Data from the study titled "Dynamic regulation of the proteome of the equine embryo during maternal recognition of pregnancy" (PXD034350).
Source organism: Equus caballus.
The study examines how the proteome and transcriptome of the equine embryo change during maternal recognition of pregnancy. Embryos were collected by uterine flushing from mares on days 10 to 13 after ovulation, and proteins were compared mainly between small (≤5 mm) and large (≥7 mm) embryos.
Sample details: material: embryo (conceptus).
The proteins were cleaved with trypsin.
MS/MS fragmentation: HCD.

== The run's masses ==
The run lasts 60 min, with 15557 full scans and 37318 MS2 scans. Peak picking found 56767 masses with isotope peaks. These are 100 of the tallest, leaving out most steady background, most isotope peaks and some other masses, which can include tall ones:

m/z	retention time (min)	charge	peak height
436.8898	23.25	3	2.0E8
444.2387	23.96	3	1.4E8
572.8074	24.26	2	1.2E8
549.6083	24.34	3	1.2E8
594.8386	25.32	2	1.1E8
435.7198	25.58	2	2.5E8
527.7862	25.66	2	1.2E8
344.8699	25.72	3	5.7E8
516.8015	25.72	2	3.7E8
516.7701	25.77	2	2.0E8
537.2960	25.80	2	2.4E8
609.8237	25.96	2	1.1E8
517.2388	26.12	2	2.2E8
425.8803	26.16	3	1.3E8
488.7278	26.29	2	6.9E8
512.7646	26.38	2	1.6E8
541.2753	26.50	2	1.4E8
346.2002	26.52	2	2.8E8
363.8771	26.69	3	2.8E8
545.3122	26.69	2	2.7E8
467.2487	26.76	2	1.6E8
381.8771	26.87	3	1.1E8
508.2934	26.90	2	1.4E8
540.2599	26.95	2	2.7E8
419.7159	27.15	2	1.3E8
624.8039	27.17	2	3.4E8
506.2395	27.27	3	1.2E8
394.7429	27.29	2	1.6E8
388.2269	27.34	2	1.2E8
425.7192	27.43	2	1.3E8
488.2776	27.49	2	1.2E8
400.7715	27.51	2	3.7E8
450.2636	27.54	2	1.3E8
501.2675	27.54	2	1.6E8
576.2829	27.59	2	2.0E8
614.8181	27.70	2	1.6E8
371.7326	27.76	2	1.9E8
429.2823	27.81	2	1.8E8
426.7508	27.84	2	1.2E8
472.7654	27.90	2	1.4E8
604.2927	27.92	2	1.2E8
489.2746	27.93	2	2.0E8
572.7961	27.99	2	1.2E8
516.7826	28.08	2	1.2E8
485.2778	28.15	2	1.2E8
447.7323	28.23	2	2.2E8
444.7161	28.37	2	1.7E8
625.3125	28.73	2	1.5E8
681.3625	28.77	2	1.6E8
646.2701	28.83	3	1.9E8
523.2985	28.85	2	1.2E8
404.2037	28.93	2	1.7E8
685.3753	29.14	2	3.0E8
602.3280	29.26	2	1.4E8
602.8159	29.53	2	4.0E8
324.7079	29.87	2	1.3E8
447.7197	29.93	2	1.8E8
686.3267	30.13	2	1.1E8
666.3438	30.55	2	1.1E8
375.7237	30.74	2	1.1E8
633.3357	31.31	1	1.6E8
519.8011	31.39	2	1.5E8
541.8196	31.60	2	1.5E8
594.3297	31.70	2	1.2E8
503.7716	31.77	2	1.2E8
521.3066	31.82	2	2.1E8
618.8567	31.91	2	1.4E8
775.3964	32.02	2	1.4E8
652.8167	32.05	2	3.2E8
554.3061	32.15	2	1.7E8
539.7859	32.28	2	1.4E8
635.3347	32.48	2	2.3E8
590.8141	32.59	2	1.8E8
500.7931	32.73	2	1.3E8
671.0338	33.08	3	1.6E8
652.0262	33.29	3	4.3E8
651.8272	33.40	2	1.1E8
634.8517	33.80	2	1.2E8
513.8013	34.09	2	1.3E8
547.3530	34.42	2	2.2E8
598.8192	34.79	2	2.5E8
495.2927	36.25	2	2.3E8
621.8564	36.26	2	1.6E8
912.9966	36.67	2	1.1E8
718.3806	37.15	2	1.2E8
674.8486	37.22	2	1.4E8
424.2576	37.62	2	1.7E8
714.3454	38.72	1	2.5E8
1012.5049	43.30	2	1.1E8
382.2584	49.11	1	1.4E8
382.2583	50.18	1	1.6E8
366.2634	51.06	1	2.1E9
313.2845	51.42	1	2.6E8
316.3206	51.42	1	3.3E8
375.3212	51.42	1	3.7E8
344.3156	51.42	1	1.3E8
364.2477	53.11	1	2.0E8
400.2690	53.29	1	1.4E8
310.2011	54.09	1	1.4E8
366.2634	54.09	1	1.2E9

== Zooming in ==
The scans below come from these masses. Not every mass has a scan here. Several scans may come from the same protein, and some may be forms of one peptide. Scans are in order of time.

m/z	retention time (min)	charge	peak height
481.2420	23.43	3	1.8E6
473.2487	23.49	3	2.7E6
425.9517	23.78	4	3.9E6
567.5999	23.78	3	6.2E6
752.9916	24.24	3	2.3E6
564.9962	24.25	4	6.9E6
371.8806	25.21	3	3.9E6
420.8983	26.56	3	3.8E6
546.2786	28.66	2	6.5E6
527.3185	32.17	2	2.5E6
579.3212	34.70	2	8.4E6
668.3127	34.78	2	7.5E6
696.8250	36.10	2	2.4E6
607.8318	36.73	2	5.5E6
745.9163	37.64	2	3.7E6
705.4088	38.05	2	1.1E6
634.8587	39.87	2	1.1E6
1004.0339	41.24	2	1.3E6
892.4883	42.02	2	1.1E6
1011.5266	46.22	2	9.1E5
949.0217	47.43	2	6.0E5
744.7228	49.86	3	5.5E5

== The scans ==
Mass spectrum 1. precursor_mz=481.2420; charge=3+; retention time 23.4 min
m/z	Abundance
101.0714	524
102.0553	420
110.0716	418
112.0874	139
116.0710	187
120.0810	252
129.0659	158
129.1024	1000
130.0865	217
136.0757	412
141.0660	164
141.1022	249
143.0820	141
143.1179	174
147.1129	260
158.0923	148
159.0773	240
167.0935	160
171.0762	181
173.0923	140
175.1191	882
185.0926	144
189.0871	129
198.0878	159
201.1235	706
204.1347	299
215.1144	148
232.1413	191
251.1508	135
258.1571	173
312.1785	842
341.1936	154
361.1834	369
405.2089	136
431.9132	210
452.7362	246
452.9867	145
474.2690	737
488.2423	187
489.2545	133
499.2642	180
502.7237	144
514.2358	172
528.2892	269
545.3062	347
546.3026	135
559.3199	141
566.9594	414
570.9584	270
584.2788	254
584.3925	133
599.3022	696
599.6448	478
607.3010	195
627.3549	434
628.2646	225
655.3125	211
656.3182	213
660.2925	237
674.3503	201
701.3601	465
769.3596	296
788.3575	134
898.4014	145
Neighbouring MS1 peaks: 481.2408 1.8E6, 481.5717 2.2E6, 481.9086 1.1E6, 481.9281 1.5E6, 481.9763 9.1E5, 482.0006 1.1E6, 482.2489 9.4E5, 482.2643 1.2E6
Rank 1: no peptide assigned

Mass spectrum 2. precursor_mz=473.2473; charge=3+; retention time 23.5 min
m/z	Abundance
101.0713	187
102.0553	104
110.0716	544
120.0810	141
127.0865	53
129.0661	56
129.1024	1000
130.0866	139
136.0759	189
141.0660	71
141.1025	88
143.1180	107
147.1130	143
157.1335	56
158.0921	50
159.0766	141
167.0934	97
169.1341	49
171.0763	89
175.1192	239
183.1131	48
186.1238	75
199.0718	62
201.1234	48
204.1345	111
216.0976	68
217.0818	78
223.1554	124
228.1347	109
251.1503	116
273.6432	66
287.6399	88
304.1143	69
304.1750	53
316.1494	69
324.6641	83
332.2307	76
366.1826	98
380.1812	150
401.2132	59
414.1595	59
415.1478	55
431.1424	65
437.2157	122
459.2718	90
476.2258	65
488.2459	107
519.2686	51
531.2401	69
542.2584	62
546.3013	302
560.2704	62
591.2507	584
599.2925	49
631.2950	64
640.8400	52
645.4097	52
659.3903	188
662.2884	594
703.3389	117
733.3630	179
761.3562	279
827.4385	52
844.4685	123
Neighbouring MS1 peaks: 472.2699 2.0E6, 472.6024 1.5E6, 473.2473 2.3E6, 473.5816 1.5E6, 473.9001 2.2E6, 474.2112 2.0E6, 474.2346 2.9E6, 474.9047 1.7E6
Rank 1: HLADHGQLSGVQR
Confidence in the match: 0.99
From: 28S ribosomal protein S14, mitochondrial (MRPS14, F7C1X2)
Annotation: 101.0713 [imm Q], 110.0716 [imm H], 158.0921 [y(1)-NH3], 175.1192 [y(1)], 223.1554 [a(2)], 251.1503 [b(2)], 287.6399 [b(5)^2], 304.1750 [b(3)-H2O], 316.1494 [b(6)^2], 380.1812 [b(7)^2], 437.2157 [b(4)], 459.2718 [y(4)], 546.3013 [y(5)], 631.2950 [b(6)], 640.8400 [y(12)^2], 659.3903 [y(6)], 827.4385 [y(8)-NH3], 844.4685 [y(8)]

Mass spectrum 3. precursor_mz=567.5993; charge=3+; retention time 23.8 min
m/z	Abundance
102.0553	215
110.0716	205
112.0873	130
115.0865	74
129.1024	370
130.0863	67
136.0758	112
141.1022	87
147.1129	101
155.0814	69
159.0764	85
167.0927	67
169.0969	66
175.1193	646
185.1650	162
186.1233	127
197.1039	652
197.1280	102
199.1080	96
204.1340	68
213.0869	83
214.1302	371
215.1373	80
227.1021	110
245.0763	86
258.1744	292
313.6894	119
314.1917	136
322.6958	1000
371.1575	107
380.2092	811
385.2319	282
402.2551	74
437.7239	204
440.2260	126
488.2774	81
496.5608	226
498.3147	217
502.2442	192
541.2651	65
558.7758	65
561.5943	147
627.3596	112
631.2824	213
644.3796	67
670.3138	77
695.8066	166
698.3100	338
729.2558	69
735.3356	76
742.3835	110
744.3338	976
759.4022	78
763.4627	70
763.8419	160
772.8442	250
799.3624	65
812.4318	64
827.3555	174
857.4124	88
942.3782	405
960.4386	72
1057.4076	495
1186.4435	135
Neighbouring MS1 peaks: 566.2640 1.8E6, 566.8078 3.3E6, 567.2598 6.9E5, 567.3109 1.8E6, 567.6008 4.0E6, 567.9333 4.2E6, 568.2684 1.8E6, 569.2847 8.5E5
Rank 1: GRPEEEEDDELARR
Confidence in the match: 0.99
From: Oxygen-dependent coproporphyrinogen-III oxidase, mitochondrial (CPOX, A0A9L0R251)
Annotation: 102.0553 [imm E], 112.0873 [imm R-NH3], 175.1193 [y(1)], 197.1039 [b(2)-NH3], 199.1080 [internal-PE-CO], 214.1302 [b(2)], 227.1021 [internal-PE], 245.0763 [internal-ED], 258.1744 [y(4)^2], 313.6894 [y(5)-H2O^2], 314.1917 [y(2)-NH3], 322.6958 [y(5)^2], 380.2092 [y(6)^2], 385.2319 [y(3)-NH3], 402.2551 [y(3)], 437.7239 [y(7)^2], 440.2260 [b(4)], 496.5608 [y(12)^3], 498.3147 [y(4)-NH3], 502.2442 [y(8)^2], 561.5943 [prec-H2O^3], 627.3596 [y(5)-NH3], 631.2824 [y(10)^2], 644.3796 [y(5)], 670.3138 [a(6)], 695.8066 [y(11)^2], 698.3100 [b(6)], 729.2558 [internal-PEEEED], 735.3356 [y(12)-H2O^2], 742.3835 [y(6)-NH3], 744.3338 [y(12)^2], 759.4022 [y(6)], 763.8419 [b(13)^2], 799.3624 [a(7)], 827.3555 [b(7)], 857.4124 [y(7)-NH3], 942.3782 [b(8)], 1057.4076 [b(9)], 1186.4435 [b(10)]

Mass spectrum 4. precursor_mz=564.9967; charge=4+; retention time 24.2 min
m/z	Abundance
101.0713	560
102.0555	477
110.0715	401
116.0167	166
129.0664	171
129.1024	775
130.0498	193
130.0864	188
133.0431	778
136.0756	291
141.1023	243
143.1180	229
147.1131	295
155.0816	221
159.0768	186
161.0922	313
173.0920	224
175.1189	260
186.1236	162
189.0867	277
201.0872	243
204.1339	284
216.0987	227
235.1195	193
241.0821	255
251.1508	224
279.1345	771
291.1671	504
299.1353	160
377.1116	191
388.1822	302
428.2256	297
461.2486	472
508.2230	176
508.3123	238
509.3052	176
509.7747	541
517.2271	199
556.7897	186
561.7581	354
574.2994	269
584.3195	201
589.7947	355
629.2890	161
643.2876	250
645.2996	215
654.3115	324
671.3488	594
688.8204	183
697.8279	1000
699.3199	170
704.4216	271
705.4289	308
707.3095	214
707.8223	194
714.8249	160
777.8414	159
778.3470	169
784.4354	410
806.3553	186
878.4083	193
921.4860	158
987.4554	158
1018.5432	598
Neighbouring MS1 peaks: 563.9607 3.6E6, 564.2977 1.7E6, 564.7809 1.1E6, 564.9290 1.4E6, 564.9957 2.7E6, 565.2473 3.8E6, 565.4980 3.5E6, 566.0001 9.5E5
Rank 1: TSQAEEGC(cam)SEC(cam)PHLSGVHSGK
Confidence in the match: 0.99
From: Cystathionine beta-synthase (LOC100146156, A0A9R8NCK6)
Annotation: 101.0713 [imm Q], 102.0555 [imm E], 110.0715 [imm H], 129.1024 [y(1)-H2O], 130.0864 [y(1)-NH3], 133.0431 [imm C(cam)], 147.1131 [y(1)], 161.0922 [a(2)], 173.0920 [internal-AE-CO], 186.1236 [y(2)-H2O], 189.0867 [b(2)], 201.0872 [internal-AE], 204.1339 [y(2)], 216.0987 [internal-SQ], 235.1195 [internal-PH], 251.1508 [internal-HL], 291.1671 [y(3)], 299.1353 [b(3)-H2O], 377.1116 [internal-C(cam)SE], 388.1822 [b(4)], 428.2256 [y(4)], 461.2486 [y(9)^2], 509.7747 [y(10)^2], 517.2271 [b(5)], 584.3195 [y(6)], 589.7947 [y(11)^2], 645.2996 [y(12)-H2O^2], 654.3115 [y(12)^2], 671.3488 [y(7)], 688.8204 [y(13)-H2O^2], 697.8279 [y(13)^2], 777.8414 [y(14)^2], 778.3470 [y(14)^2 13C], 784.4354 [y(8)], 806.3553 [y(15)^2], 921.4860 [y(9)], 1018.5432 [y(10)]

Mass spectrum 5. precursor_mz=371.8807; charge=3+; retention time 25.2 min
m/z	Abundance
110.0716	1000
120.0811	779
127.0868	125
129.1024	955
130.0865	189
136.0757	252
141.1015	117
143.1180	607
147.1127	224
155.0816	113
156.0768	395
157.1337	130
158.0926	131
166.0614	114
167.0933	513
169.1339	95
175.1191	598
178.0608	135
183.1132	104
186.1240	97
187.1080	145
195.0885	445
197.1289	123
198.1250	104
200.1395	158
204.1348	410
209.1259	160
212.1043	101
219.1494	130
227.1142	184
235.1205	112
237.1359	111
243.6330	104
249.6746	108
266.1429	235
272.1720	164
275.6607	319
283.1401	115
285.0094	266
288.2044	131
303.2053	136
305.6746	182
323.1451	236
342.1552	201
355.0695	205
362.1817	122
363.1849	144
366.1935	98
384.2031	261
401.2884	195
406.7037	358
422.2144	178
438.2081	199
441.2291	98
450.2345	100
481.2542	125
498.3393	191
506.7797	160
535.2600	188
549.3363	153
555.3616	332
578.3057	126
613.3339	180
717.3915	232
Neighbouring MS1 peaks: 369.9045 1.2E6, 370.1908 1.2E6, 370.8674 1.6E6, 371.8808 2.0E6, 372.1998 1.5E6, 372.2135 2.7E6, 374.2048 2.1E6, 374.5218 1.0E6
Rank 1: H(cam)QVHGPLLR
Confidence in the match: 0.60
Next best: (cam)-HQVHGPLLR (0.30)
From: Basement membrane-specific heparan sulfate proteoglycan core protein (HSPG2, F7DMY7)
Annotation (top candidate): 110.0716 [imm H], 158.0926 [y(1)-NH3], 167.0933 [a(1)], 175.1191 [y(1)], 249.6746 [y(4)^2], 288.2044 [y(2)], 323.1451 [b(2)], 401.2884 [y(3)], 422.2144 [b(3)], 498.3393 [y(4)], 555.3616 [y(5)]

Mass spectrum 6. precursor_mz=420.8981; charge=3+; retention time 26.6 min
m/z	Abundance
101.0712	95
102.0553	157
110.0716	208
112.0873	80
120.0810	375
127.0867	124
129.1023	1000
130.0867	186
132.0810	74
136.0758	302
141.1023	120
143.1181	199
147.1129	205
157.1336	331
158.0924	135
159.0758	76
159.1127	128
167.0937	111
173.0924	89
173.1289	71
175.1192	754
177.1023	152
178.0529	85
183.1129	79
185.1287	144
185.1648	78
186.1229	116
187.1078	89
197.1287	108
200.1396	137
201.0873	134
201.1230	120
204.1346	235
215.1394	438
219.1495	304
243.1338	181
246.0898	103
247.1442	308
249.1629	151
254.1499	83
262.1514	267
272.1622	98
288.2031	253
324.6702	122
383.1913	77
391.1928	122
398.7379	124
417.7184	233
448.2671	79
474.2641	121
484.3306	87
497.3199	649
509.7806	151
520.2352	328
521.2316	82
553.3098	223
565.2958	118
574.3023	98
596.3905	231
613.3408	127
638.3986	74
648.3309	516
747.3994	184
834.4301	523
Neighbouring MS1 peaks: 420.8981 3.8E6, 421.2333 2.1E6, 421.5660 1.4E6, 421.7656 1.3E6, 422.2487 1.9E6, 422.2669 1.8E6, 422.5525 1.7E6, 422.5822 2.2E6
Rank 1: LEALSVKEESR
Confidence in the match: 0.99
From: Ran-specific GTPase-activating protein (RANBP1, A0A3Q2GZK6)
Annotation: 102.0553 [imm E], 112.0873 [imm R-NH3], 158.0924 [y(1)-NH3], 175.1192 [y(1)], 215.1394 [a(2)], 243.1338 [b(2)], 254.1499 [internal-ALS-H2O], 262.1514 [y(2)], 272.1622 [internal-ALS], 324.6702 [y(5)^2], 391.1928 [y(3)], 417.7184 [y(7)^2], 474.2641 [y(8)^2], 509.7806 [y(9)^2], 520.2352 [y(4)], 565.2958 [y(10)-H2O^2], 574.3023 [y(10)^2], 648.3309 [y(5)], 747.3994 [y(6)], 834.4301 [y(7)]

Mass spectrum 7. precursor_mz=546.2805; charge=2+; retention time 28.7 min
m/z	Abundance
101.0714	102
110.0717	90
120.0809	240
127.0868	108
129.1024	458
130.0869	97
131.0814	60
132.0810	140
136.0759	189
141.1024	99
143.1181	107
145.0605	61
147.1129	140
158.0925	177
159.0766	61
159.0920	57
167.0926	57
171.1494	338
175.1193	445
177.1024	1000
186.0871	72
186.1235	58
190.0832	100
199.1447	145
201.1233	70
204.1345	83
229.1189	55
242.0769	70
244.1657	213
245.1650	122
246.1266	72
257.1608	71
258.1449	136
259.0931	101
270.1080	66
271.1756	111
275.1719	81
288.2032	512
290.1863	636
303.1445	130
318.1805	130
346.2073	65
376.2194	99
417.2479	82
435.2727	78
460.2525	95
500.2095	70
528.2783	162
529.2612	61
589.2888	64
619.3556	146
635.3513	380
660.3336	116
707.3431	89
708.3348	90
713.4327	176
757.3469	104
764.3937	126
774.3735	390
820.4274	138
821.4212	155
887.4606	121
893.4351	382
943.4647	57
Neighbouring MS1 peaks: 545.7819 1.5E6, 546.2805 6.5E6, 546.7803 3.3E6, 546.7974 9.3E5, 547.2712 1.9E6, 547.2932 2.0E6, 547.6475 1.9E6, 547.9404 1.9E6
Rank 1: (cam)-FLNAENAQK
Confidence in the match: 0.80
From: Ran-specific GTPase-activating protein (RANBP1, A0A3Q2GZK6), if the peptide is right
Annotation: 101.0714 [imm Q], 120.0809 [imm F], 129.1024 [y(1)-H2O], 130.0869 [y(1)-NH3], 147.1129 [y(1)], 177.1024 [a(1)], 257.1608 [y(2)-H2O], 258.1449 [y(2)-NH3], 275.1719 [y(2)], 290.1863 [a(2)], 318.1805 [b(2)], 346.2073 [y(3)], 460.2525 [y(4)], 589.2888 [y(5)], 660.3336 [y(6)], 757.3469 [y(7)-NH3], 774.3735 [y(7)], 887.4606 [y(8)]

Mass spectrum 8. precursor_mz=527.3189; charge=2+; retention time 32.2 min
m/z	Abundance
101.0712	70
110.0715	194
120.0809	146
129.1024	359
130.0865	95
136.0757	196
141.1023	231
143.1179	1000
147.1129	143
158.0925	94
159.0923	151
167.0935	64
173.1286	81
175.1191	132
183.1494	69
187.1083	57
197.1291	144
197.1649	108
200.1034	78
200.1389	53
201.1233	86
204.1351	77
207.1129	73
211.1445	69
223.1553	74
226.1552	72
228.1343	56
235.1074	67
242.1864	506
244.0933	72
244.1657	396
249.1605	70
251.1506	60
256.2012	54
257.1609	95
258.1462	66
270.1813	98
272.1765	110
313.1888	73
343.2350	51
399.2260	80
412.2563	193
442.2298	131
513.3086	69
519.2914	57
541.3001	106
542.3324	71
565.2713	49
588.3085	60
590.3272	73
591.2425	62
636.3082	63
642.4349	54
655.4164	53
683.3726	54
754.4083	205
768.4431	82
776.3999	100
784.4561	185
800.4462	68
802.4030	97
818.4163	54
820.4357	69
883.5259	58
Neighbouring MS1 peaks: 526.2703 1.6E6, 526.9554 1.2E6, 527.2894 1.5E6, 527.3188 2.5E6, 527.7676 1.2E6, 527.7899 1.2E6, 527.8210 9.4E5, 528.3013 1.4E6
Rank 1: (cam)-LVEIAQVPK
Confidence in the match: 0.85
From: UTP--glucose-1-phosphate uridylyltransferase (UGP2, A0A3Q2I375)
Annotation: 101.0712 [imm Q], 129.1024 [y(1)-H2O], 130.0865 [y(1)-NH3], 143.1179 [a(1)], 147.1129 [y(1)], 226.1552 [y(2)-H2O], 242.1864 [a(2)], 244.1657 [y(2)], 270.1813 [b(2)], 313.1888 [internal-IAQ], 343.2350 [y(3)], 399.2260 [b(3)], 412.2563 [internal-IAQV], 442.2298 [internal-EIAQ], 542.3324 [y(5)], 655.4164 [y(6)], 784.4561 [y(7)], 883.5259 [y(8)]

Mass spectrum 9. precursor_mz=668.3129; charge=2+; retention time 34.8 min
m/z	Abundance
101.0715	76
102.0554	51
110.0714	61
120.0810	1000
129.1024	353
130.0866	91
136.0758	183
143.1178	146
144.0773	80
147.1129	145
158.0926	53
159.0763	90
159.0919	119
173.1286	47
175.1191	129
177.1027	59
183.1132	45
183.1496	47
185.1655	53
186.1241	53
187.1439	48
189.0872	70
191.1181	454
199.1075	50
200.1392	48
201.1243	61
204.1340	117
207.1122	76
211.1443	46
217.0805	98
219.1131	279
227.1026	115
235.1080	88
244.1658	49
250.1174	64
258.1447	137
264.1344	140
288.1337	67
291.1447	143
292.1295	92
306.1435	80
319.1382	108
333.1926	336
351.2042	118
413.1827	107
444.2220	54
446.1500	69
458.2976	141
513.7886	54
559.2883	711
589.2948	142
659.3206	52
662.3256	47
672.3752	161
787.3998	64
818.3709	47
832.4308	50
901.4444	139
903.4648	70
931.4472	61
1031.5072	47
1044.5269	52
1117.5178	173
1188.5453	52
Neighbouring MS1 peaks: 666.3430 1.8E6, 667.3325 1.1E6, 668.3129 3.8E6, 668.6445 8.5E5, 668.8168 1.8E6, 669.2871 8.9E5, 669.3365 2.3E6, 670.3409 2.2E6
Rank 1: FASENDLPEWK
Confidence in the match: 0.99
From: Ran-specific GTPase-activating protein (RANBP1, A0A3Q2GZK6)
Annotation: 102.0554 [imm E], 120.0810 [imm F], 129.1024 [y(1)-H2O], 130.0866 [y(1)-NH3], 147.1129 [y(1)], 159.0763 [internal-AS], 159.0919 [imm W], 183.1496 [internal-LP-CO], 189.0872 [internal-SE-CO], 191.1181 [a(2)], 199.1075 [internal-PE-CO], 211.1443 [internal-LP], 217.0805 [internal-SE], 219.1131 [b(2)], 227.1026 [internal-PE], 288.1337 [b(3)-H2O], 306.1435 [b(3)], 333.1926 [y(2)], 413.1827 [internal-PEW], 444.2220 [y(3)-H2O], 446.1500 [internal-SEND], 559.2883 [y(4)], 672.3752 [y(5)], 787.3998 [y(6)], 901.4444 [y(7)], 1117.5178 [y(9)], 1188.5453 [y(10)]

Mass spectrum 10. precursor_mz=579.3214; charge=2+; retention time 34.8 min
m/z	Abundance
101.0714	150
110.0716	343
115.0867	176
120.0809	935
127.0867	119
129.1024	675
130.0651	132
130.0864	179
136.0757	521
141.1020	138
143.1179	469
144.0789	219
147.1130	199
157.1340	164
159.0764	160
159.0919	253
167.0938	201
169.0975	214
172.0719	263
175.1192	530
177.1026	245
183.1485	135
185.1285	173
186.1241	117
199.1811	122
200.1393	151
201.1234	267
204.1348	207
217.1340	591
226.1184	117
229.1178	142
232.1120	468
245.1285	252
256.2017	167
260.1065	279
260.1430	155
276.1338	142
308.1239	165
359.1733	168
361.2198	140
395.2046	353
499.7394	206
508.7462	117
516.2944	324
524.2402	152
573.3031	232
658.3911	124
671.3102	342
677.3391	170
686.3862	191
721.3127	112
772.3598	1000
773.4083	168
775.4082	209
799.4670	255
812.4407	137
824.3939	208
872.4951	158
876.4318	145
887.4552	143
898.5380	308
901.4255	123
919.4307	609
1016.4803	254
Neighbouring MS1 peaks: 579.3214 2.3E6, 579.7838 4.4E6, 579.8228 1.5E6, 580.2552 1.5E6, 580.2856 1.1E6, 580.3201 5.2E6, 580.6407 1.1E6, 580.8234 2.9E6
Rank 1: C(cam)VVILPDSVR
Confidence in the match: 0.99
From: Cystathionine beta-synthase (LOC100146156, A0A9R8NCK6)
Annotation: 175.1192 [y(1)], 232.1120 [a(2)], 260.1065 [b(2)], 359.1733 [b(3)], 361.2198 [y(3)], 573.3031 [y(5)], 686.3862 [y(6)], 799.4670 [y(7)], 898.5380 [y(8)]

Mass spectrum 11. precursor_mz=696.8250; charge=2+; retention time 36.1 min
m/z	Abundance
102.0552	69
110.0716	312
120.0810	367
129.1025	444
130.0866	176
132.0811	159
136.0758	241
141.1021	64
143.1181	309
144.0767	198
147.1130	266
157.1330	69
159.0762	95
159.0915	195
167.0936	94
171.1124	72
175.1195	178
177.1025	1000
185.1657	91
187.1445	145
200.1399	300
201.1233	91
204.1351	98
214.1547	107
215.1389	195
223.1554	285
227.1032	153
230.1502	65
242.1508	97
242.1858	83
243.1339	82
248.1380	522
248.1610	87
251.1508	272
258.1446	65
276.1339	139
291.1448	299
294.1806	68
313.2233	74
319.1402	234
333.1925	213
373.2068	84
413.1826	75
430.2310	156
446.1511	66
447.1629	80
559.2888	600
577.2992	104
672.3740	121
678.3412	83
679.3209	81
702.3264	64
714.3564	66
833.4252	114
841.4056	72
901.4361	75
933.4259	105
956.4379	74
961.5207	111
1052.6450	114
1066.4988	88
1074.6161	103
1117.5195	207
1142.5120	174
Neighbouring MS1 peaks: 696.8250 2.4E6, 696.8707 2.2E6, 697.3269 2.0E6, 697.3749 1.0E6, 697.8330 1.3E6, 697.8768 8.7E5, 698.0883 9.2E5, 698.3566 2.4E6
Relative to scan 9, this peptide measures about 57.02 Da heavier. Shared peaks include that scan's y(1), y(2), y(4), y(5), y(7) and y(9). Moved by the same mass: that scan's b(2) to 276.1339.
Rank 1: (cam)-FASENDLPEWK
Confidence in the match: 0.70
From: Ran-specific GTPase-activating protein (RANBP1, A0A3Q2GZK6), if the peptide is right
Annotation: 102.0552 [imm E], 120.0810 [imm F], 129.1025 [y(1)-H2O], 130.0866 [y(1)-NH3], 147.1130 [y(1)], 159.0915 [imm W], 177.1025 [a(1)], 248.1380 [a(2)], 276.1339 [b(2)], 333.1925 [y(2)], 413.1826 [internal-PEW], 446.1511 [internal-SEND], 559.2888 [y(4)], 672.3740 [y(5)], 901.4361 [y(7)], 1117.5195 [y(9)]

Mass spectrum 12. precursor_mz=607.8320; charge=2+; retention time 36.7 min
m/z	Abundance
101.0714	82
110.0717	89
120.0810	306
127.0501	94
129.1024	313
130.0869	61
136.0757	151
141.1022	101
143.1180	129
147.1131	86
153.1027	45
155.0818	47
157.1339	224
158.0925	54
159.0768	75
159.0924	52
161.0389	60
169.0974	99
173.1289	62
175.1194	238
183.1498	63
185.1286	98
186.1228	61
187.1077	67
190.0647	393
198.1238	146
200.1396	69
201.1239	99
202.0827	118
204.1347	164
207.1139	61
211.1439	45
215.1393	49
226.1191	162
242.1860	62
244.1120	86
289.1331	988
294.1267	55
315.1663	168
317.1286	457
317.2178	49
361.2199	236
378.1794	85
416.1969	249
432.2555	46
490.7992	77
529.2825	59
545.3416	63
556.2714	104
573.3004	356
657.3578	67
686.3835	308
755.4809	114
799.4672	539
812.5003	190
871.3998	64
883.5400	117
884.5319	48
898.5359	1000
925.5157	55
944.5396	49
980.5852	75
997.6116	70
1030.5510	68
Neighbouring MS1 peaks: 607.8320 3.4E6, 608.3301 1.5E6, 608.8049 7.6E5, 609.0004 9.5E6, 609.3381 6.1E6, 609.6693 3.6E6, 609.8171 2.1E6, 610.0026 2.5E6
Against scan 10, this peptide measures about 57.02 Da heavier. Recurring here: scan 10's y(1), y(3), y(5), y(6), y(7) and y(8). Shifted by that mass: that scan's b(2) to 317.1286, b(3) to 416.1969.
Rank 1: (cam)-C(cam)VVILPDSVR
Confidence in the match: 0.75
From: Cystathionine beta-synthase (LOC100146156, A0A9R8NCK6), if the peptide is right
Annotation: 158.0925 [y(1)-NH3], 169.0974 [internal-SV-H2O], 175.1194 [y(1)], 183.1498 [internal-LP-CO], 187.1077 [internal-SV], 190.0647 [a(1)], 211.1439 [internal-LP], 289.1331 [a(2)], 317.1286 [b(2)], 361.2199 [y(3)], 416.1969 [b(3)], 529.2825 [b(4)], 556.2714 [y(5)-NH3], 573.3004 [y(5)], 686.3835 [y(6)], 799.4672 [y(7)], 898.5359 [y(8)], 980.5852 [y(9)-NH3], 997.6116 [y(9)]

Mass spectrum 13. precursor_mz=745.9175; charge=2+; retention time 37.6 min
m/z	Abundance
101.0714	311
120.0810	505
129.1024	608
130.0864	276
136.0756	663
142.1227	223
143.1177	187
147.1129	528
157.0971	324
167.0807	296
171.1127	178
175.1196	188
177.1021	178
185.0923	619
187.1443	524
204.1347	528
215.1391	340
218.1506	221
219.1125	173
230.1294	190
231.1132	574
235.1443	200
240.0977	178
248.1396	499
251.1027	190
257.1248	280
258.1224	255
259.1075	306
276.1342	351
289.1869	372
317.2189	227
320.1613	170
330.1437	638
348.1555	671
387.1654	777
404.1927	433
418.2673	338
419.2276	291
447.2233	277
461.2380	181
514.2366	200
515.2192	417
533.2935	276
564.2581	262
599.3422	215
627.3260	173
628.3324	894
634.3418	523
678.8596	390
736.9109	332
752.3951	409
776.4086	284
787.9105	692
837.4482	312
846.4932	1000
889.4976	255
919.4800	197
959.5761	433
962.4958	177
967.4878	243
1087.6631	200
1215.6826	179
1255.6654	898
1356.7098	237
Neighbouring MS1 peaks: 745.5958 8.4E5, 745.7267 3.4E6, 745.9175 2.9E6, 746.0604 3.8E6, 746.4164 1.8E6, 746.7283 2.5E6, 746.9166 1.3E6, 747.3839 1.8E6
Rank 1: QFQQIVLTDTLGK
Confidence in the match: 0.99
From: Cystathionine beta-synthase (LOC100146156, A0A9R8NCK6)
Annotation: 101.0714 [a(1)], 120.0810 [imm F], 129.1024 [y(1)-H2O], 130.0864 [y(1)-NH3], 147.1129 [y(1)], 204.1347 [y(2)], 248.1396 [a(2)], 258.1224 [b(2)-H2O], 259.1075 [b(2)-NH3], 276.1342 [b(2)], 317.2189 [y(3)], 387.1654 [b(3)-NH3], 404.1927 [b(3)], 418.2673 [y(4)], 514.2366 [b(4)-H2O], 533.2935 [y(5)], 599.3422 [y(11)-H2O^2], 627.3260 [b(5)-H2O], 634.3418 [y(6)], 736.9109 [prec-H2O^2], 846.4932 [y(8)], 959.5761 [y(9)]

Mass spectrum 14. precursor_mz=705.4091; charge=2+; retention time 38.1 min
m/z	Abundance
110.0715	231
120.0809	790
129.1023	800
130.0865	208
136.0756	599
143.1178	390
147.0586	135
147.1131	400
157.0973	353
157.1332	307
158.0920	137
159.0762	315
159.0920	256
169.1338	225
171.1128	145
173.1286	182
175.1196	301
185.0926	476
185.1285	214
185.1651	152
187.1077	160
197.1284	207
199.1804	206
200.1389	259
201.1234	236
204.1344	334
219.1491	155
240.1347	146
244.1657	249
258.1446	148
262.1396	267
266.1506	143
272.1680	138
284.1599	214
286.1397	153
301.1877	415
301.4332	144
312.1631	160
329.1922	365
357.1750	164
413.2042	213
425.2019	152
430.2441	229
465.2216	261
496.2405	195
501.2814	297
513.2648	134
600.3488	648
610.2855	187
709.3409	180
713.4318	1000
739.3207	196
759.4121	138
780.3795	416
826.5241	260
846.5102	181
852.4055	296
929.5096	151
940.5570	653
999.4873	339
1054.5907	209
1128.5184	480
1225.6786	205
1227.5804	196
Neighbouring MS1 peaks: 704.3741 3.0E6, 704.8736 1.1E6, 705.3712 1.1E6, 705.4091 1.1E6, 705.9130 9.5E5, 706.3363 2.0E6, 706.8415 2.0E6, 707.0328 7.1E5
Rank 1: LAN(deam)GINIIVATPGR
Confidence in the match: 0.98
From: ATP-dependent RNA helicase (DDX18, A0A5F5PSY2)
Annotation: 157.1332 [a(2)], 158.0920 [y(1)-NH3], 175.1196 [y(1)], 185.1285 [b(2)], 286.1397 [internal-N(deam)GI], 312.1631 [y(3)-NH3], 329.1922 [y(3)], 357.1750 [b(4)], 430.2441 [y(4)], 501.2814 [y(5)], 600.3488 [y(6)], 713.4318 [y(7)], 826.5241 [y(8)], 940.5570 [y(9)], 1225.6786 [y(12)]

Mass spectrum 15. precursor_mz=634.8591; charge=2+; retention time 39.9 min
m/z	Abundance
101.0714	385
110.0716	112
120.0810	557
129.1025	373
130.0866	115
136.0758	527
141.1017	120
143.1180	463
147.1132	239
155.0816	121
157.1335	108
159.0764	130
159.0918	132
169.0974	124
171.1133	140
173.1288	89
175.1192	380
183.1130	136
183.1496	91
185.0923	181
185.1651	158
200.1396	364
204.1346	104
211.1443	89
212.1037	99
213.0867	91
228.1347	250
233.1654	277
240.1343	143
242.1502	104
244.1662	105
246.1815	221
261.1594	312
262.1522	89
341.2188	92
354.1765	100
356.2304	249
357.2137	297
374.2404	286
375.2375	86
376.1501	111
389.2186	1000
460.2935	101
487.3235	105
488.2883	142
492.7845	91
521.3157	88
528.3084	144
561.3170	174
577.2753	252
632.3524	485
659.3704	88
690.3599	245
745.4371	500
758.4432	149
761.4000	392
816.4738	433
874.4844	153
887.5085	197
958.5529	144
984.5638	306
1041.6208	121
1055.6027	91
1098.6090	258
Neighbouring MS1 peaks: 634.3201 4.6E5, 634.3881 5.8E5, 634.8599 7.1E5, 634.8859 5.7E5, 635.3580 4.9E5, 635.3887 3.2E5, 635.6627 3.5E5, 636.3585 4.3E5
Rank 1: GLGGPAAIAWISR
Confidence in the match: 0.99
From: Deoxyhypusine hydroxylase (DOHH, F6QI75)
Annotation: 143.1180 [a(2)], 159.0918 [imm W], 171.1133 [b(2)], 175.1192 [y(1)], 200.1396 [a(3)], 212.1037 [internal-GGP], 228.1347 [b(3)], 240.1343 [internal-PAA], 262.1522 [y(2)], 375.2375 [y(3)], 492.7845 [y(9)^2], 561.3170 [y(4)], 632.3524 [y(5)], 745.4371 [y(6)], 816.4738 [y(7)], 887.5085 [y(8)], 984.5638 [y(9)], 1098.6090 [y(11)]

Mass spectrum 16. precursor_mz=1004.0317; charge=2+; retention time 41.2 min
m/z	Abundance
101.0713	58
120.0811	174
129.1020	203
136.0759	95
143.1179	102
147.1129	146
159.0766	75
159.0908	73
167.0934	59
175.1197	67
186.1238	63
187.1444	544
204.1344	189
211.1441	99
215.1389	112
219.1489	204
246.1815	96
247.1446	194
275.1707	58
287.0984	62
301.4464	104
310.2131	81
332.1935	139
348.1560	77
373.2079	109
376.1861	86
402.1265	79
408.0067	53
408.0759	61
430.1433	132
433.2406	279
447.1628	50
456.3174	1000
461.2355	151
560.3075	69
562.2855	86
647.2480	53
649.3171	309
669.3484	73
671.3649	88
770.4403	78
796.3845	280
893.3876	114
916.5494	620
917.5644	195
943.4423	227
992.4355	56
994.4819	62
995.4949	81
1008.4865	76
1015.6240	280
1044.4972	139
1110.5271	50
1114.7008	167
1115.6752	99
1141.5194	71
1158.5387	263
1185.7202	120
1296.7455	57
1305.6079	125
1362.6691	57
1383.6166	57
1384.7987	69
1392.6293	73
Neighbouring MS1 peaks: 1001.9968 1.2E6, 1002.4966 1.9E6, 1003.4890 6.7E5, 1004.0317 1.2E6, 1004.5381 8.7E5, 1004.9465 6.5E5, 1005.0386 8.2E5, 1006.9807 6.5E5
Rank 1: FVESC(cam)AQAVVPSYIPLVK
Confidence in the match: 0.99
From: Oxygen-dependent coproporphyrinogen-III oxidase, mitochondrial (CPOX, A0A9L0R251)
Annotation: 101.0713 [imm Q], 120.0811 [imm F], 129.1020 [y(1)-H2O], 136.0759 [imm Y], 147.1129 [y(1)], 219.1489 [a(2)], 246.1815 [y(2)], 247.1446 [b(2)], 310.2131 [internal-PLV], 348.1560 [internal-PSY], 376.1861 [b(3)], 447.1628 [internal-SC(cam)AQ], 456.3174 [y(4)], 893.3876 [b(8)], 916.5494 [y(8)], 992.4355 [b(9)], 1015.6240 [y(9)], 1114.7008 [y(10)], 1185.7202 [y(11)], 1296.7455 [y(12)-NH3], 1384.7987 [y(13)]

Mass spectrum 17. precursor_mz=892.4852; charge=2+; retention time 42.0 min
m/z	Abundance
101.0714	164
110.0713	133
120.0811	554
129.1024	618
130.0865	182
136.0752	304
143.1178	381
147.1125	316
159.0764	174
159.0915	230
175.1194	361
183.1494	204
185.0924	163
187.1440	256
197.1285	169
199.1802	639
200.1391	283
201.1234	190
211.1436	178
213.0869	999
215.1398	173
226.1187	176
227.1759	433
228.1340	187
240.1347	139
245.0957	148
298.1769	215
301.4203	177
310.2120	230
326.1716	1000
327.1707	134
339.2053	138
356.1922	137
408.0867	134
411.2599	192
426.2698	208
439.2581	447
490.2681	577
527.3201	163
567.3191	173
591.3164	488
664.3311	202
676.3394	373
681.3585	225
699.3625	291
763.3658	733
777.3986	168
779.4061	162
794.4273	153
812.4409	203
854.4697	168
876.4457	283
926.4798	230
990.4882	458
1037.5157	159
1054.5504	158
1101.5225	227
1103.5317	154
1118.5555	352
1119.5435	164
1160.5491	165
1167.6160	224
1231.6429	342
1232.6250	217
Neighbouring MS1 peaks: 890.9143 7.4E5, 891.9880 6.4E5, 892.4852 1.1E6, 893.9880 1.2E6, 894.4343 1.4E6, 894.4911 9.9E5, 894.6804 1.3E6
Rank 1: ILPDILQNIGDTPM(ox)VK as its M+1 isotope
Confidence in the match: 0.98
From: Cystathionine beta-synthase (LOC100146156, A0A9R8NCK6)
Annotation: 101.0714 [imm Q], 129.1024 [y(1)-H2O], 130.0865 [y(1)-NH3], 147.1125 [y(1)], 199.1802 [a(2)], 227.1759 [b(2)], 326.1716 [internal-LPD], 356.1922 [internal-LQN], 411.2599 [a(4)], 426.2698 [y(4)-CH4SO], 439.2581 [b(4)], 490.2681 [y(4)], 527.3201 [y(5)-CH4SO], 591.3164 [y(5)], 681.3585 [internal-PDILQN], 699.3625 [y(7)-CH4SO], 763.3658 [y(7)], 876.4457 [y(8)], 990.4882 [y(9)], 1054.5504 [y(10)-CH4SO], 1101.5225 [y(10)-NH3], 1118.5555 [y(10)], 1231.6429 [y(11)]

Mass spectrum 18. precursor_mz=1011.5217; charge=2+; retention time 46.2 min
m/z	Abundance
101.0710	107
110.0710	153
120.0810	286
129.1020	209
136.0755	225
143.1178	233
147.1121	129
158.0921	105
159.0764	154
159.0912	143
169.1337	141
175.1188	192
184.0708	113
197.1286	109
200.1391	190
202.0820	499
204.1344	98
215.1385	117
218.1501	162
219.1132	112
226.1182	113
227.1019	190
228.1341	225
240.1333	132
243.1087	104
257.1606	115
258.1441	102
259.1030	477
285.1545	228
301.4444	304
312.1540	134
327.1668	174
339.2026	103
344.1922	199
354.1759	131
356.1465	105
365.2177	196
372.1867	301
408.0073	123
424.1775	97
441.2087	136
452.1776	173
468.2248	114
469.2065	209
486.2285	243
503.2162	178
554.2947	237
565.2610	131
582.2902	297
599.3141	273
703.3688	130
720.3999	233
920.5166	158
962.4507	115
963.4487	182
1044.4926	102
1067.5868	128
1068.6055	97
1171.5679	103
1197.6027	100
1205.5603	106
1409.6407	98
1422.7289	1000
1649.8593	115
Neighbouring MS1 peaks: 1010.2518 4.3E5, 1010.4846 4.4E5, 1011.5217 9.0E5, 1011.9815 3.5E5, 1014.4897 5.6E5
Rank 1: NSGINLPEEFSINQIFAK as its M+1 isotope
Confidence in the match: 0.99
From: Bifunctional epoxide hydrolase 2 (EPHX2, F7C407)
Annotation: 101.0710 [imm Q], 120.0810 [imm F], 129.1020 [y(1)-H2O], 147.1121 [y(1)], 184.0708 [b(2)-H2O], 200.1391 [y(2)-H2O], 202.0820 [b(2)], 218.1501 [y(2)], 219.1132 [internal-FA], 227.1019 [internal-PE], 228.1341 [internal-IN], 240.1333 [internal-SGI-H2O], 243.1087 [internal-NQ], 258.1441 [internal-SGI], 259.1030 [b(3)], 285.1545 [internal-GIN], 344.1922 [a(4)], 354.1759 [b(4)-H2O], 356.1465 [internal-PEE], 365.2177 [y(3)], 372.1867 [b(4)], 468.2248 [b(5)-H2O], 469.2065 [b(5)-NH3], 486.2285 [b(5)], 503.2162 [internal-PEEF], 582.2902 [b(6)-NH3], 599.3141 [b(6)], 703.3688 [y(6)-NH3], 720.3999 [y(6)], 920.5166 [y(8)], 1067.5868 [y(9)], 1422.7289 [y(12)], 1649.8593 [y(14)]

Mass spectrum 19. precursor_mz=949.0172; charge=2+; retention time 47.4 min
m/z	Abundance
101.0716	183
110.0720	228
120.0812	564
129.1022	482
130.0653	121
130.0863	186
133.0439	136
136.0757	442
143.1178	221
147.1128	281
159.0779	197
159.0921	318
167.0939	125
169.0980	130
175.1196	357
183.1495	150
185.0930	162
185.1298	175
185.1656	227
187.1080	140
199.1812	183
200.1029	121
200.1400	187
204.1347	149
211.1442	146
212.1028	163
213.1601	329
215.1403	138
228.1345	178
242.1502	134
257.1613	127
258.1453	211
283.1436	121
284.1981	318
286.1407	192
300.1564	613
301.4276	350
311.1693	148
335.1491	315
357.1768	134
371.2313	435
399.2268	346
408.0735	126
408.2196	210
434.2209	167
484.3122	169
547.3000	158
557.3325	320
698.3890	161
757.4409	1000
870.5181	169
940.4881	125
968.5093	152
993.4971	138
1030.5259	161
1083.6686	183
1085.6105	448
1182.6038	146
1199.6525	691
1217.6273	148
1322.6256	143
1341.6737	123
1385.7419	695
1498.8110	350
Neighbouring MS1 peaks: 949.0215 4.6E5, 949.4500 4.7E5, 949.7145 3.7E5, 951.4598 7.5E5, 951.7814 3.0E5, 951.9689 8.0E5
Rank 1: LADVLWNSQIPLLVC(cam)R
Confidence in the match: 0.90
From: NEDD8-activating enzyme E1 regulatory subunit (NAE1, A0A9L0RPT4)
Annotation: 101.0716 [imm Q], 133.0439 [imm C(cam)], 159.0921 [imm W], 175.1196 [y(1)], 185.1298 [b(2)], 286.1407 [internal-ADV], 300.1564 [b(3)], 335.1491 [y(2)], 371.2313 [a(4)], 399.2268 [b(4)], 434.2209 [y(3)], 547.3000 [y(4)], 698.3890 [b(6)], 757.4409 [y(6)], 870.5181 [y(7)], 1085.6105 [y(9)], 1199.6525 [y(10)], 1385.7419 [y(11)], 1498.8110 [y(12)]

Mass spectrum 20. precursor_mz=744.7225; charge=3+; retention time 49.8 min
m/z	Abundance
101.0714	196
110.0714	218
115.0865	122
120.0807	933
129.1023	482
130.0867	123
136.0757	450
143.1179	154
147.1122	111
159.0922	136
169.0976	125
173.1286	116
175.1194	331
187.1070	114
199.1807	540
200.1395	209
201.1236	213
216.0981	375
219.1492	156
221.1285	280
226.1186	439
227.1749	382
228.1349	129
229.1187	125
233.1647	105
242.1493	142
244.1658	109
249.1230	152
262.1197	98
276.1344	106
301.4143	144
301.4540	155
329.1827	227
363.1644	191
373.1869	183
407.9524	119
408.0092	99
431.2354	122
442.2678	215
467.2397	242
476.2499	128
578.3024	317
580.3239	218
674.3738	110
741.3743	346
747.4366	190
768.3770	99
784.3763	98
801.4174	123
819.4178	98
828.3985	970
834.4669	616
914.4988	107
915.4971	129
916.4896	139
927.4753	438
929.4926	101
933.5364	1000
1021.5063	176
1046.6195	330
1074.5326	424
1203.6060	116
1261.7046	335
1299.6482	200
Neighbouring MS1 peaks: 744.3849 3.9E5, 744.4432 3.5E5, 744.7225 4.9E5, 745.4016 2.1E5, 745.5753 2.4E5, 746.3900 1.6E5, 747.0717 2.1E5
Rank 1: TFNLLTELPQFVSYFQQR as its M+1 isotope
Confidence in the match: 0.99
From: Tubulin tyrosine ligase like 12 (TTLL12, F6WRP1)
Annotation: 101.0714 [imm Q], 120.0807 [imm F], 136.0757 [imm Y], 175.1194 [y(1)], 221.1285 [a(2)], 249.1230 [b(2)], 363.1644 [b(3)], 373.1869 [internal-PQF], 431.2354 [y(3)], 442.2678 [internal-NLLT], 476.2499 [b(4)], 578.3024 [y(4)], 741.3743 [y(5)], 801.4174 [b(7)-H2O], 819.4178 [b(7)], 828.3985 [y(6)], 914.4988 [b(8)-H2O], 915.4971 [b(8)-H2O 13C], 927.4753 [y(7)], 1074.5326 [y(8)], 1299.6482 [y(10)]

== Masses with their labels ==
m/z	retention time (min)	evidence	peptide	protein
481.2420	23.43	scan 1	unassigned	-
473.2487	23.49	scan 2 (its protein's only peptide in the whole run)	HLADHGQLSGVQR	MRPS14 (rests on one peptide)
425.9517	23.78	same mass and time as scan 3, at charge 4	GRPEEEEDDELARR	CPOX
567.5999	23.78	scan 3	GRPEEEEDDELARR	CPOX
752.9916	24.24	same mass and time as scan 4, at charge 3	TSQAEEGC(cam)SEC(cam)PHLSGVHSGK	Cystathionine beta-synthase (A0A9R8NCK6)
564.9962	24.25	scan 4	TSQAEEGC(cam)SEC(cam)PHLSGVHSGK	Cystathionine beta-synthase (A0A9R8NCK6)
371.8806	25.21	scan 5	H(cam)QVHGPLLR (site uncertain)	HSPG2
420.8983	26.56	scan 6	LEALSVKEESR	RANBP1
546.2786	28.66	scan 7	(cam)-FLNAENAQK (uncertain)	RANBP1, if the peptide is right
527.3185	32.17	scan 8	(cam)-LVEIAQVPK	UGP2
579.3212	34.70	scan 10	C(cam)VVILPDSVR	Cystathionine beta-synthase (A0A9R8NCK6)
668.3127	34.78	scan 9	FASENDLPEWK	RANBP1
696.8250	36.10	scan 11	(cam)-FASENDLPEWK (uncertain)	RANBP1, if the peptide is right
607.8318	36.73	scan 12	(cam)-C(cam)VVILPDSVR (uncertain)	Cystathionine beta-synthase (A0A9R8NCK6), if the peptide is right
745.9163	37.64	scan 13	QFQQIVLTDTLGK	Cystathionine beta-synthase (A0A9R8NCK6)
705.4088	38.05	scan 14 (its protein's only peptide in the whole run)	LAN(deam)GINIIVATPGR	DDX18 (rests on one peptide)
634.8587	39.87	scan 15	GLGGPAAIAWISR	DOHH
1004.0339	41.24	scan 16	FVESC(cam)AQAVVPSYIPLVK	CPOX
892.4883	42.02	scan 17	ILPDILQNIGDTPM(ox)VK as its M+1 isotope	Cystathionine beta-synthase (A0A9R8NCK6)
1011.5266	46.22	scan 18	NSGINLPEEFSINQIFAK as its M+1 isotope	EPHX2
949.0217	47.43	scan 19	LADVLWNSQIPLLVC(cam)R	NAE1
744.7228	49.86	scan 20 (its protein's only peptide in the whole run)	TFNLLTELPQFVSYFQQR as its M+1 isotope	TTLL12 (rests on one peptide)

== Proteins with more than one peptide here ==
- Scans 3 and 16: 2 peptides of Oxygen-dependent coproporphyrinogen-III oxidase, mitochondrial (CPOX, A0A9L0R251). These scans cover residues 89-102 and 329-346 of its 430 residues.
- Scans 4, 10, 13 and 17: 4 peptides of Cystathionine beta-synthase (LOC100146156, A0A9R8NCK6). These scans cover residues 5-25, 76-91, 370-379 and 486-498 of its 724 residues. Scan 12 may belong here too.
- Scans 6 and 9: 2 peptides of Ran-specific GTPase-activating protein (RANBP1, A0A3Q2GZK6). These scans cover residues 135-145 and 260-270 of its 277 residues. Scans 7 and 11 may belong here too.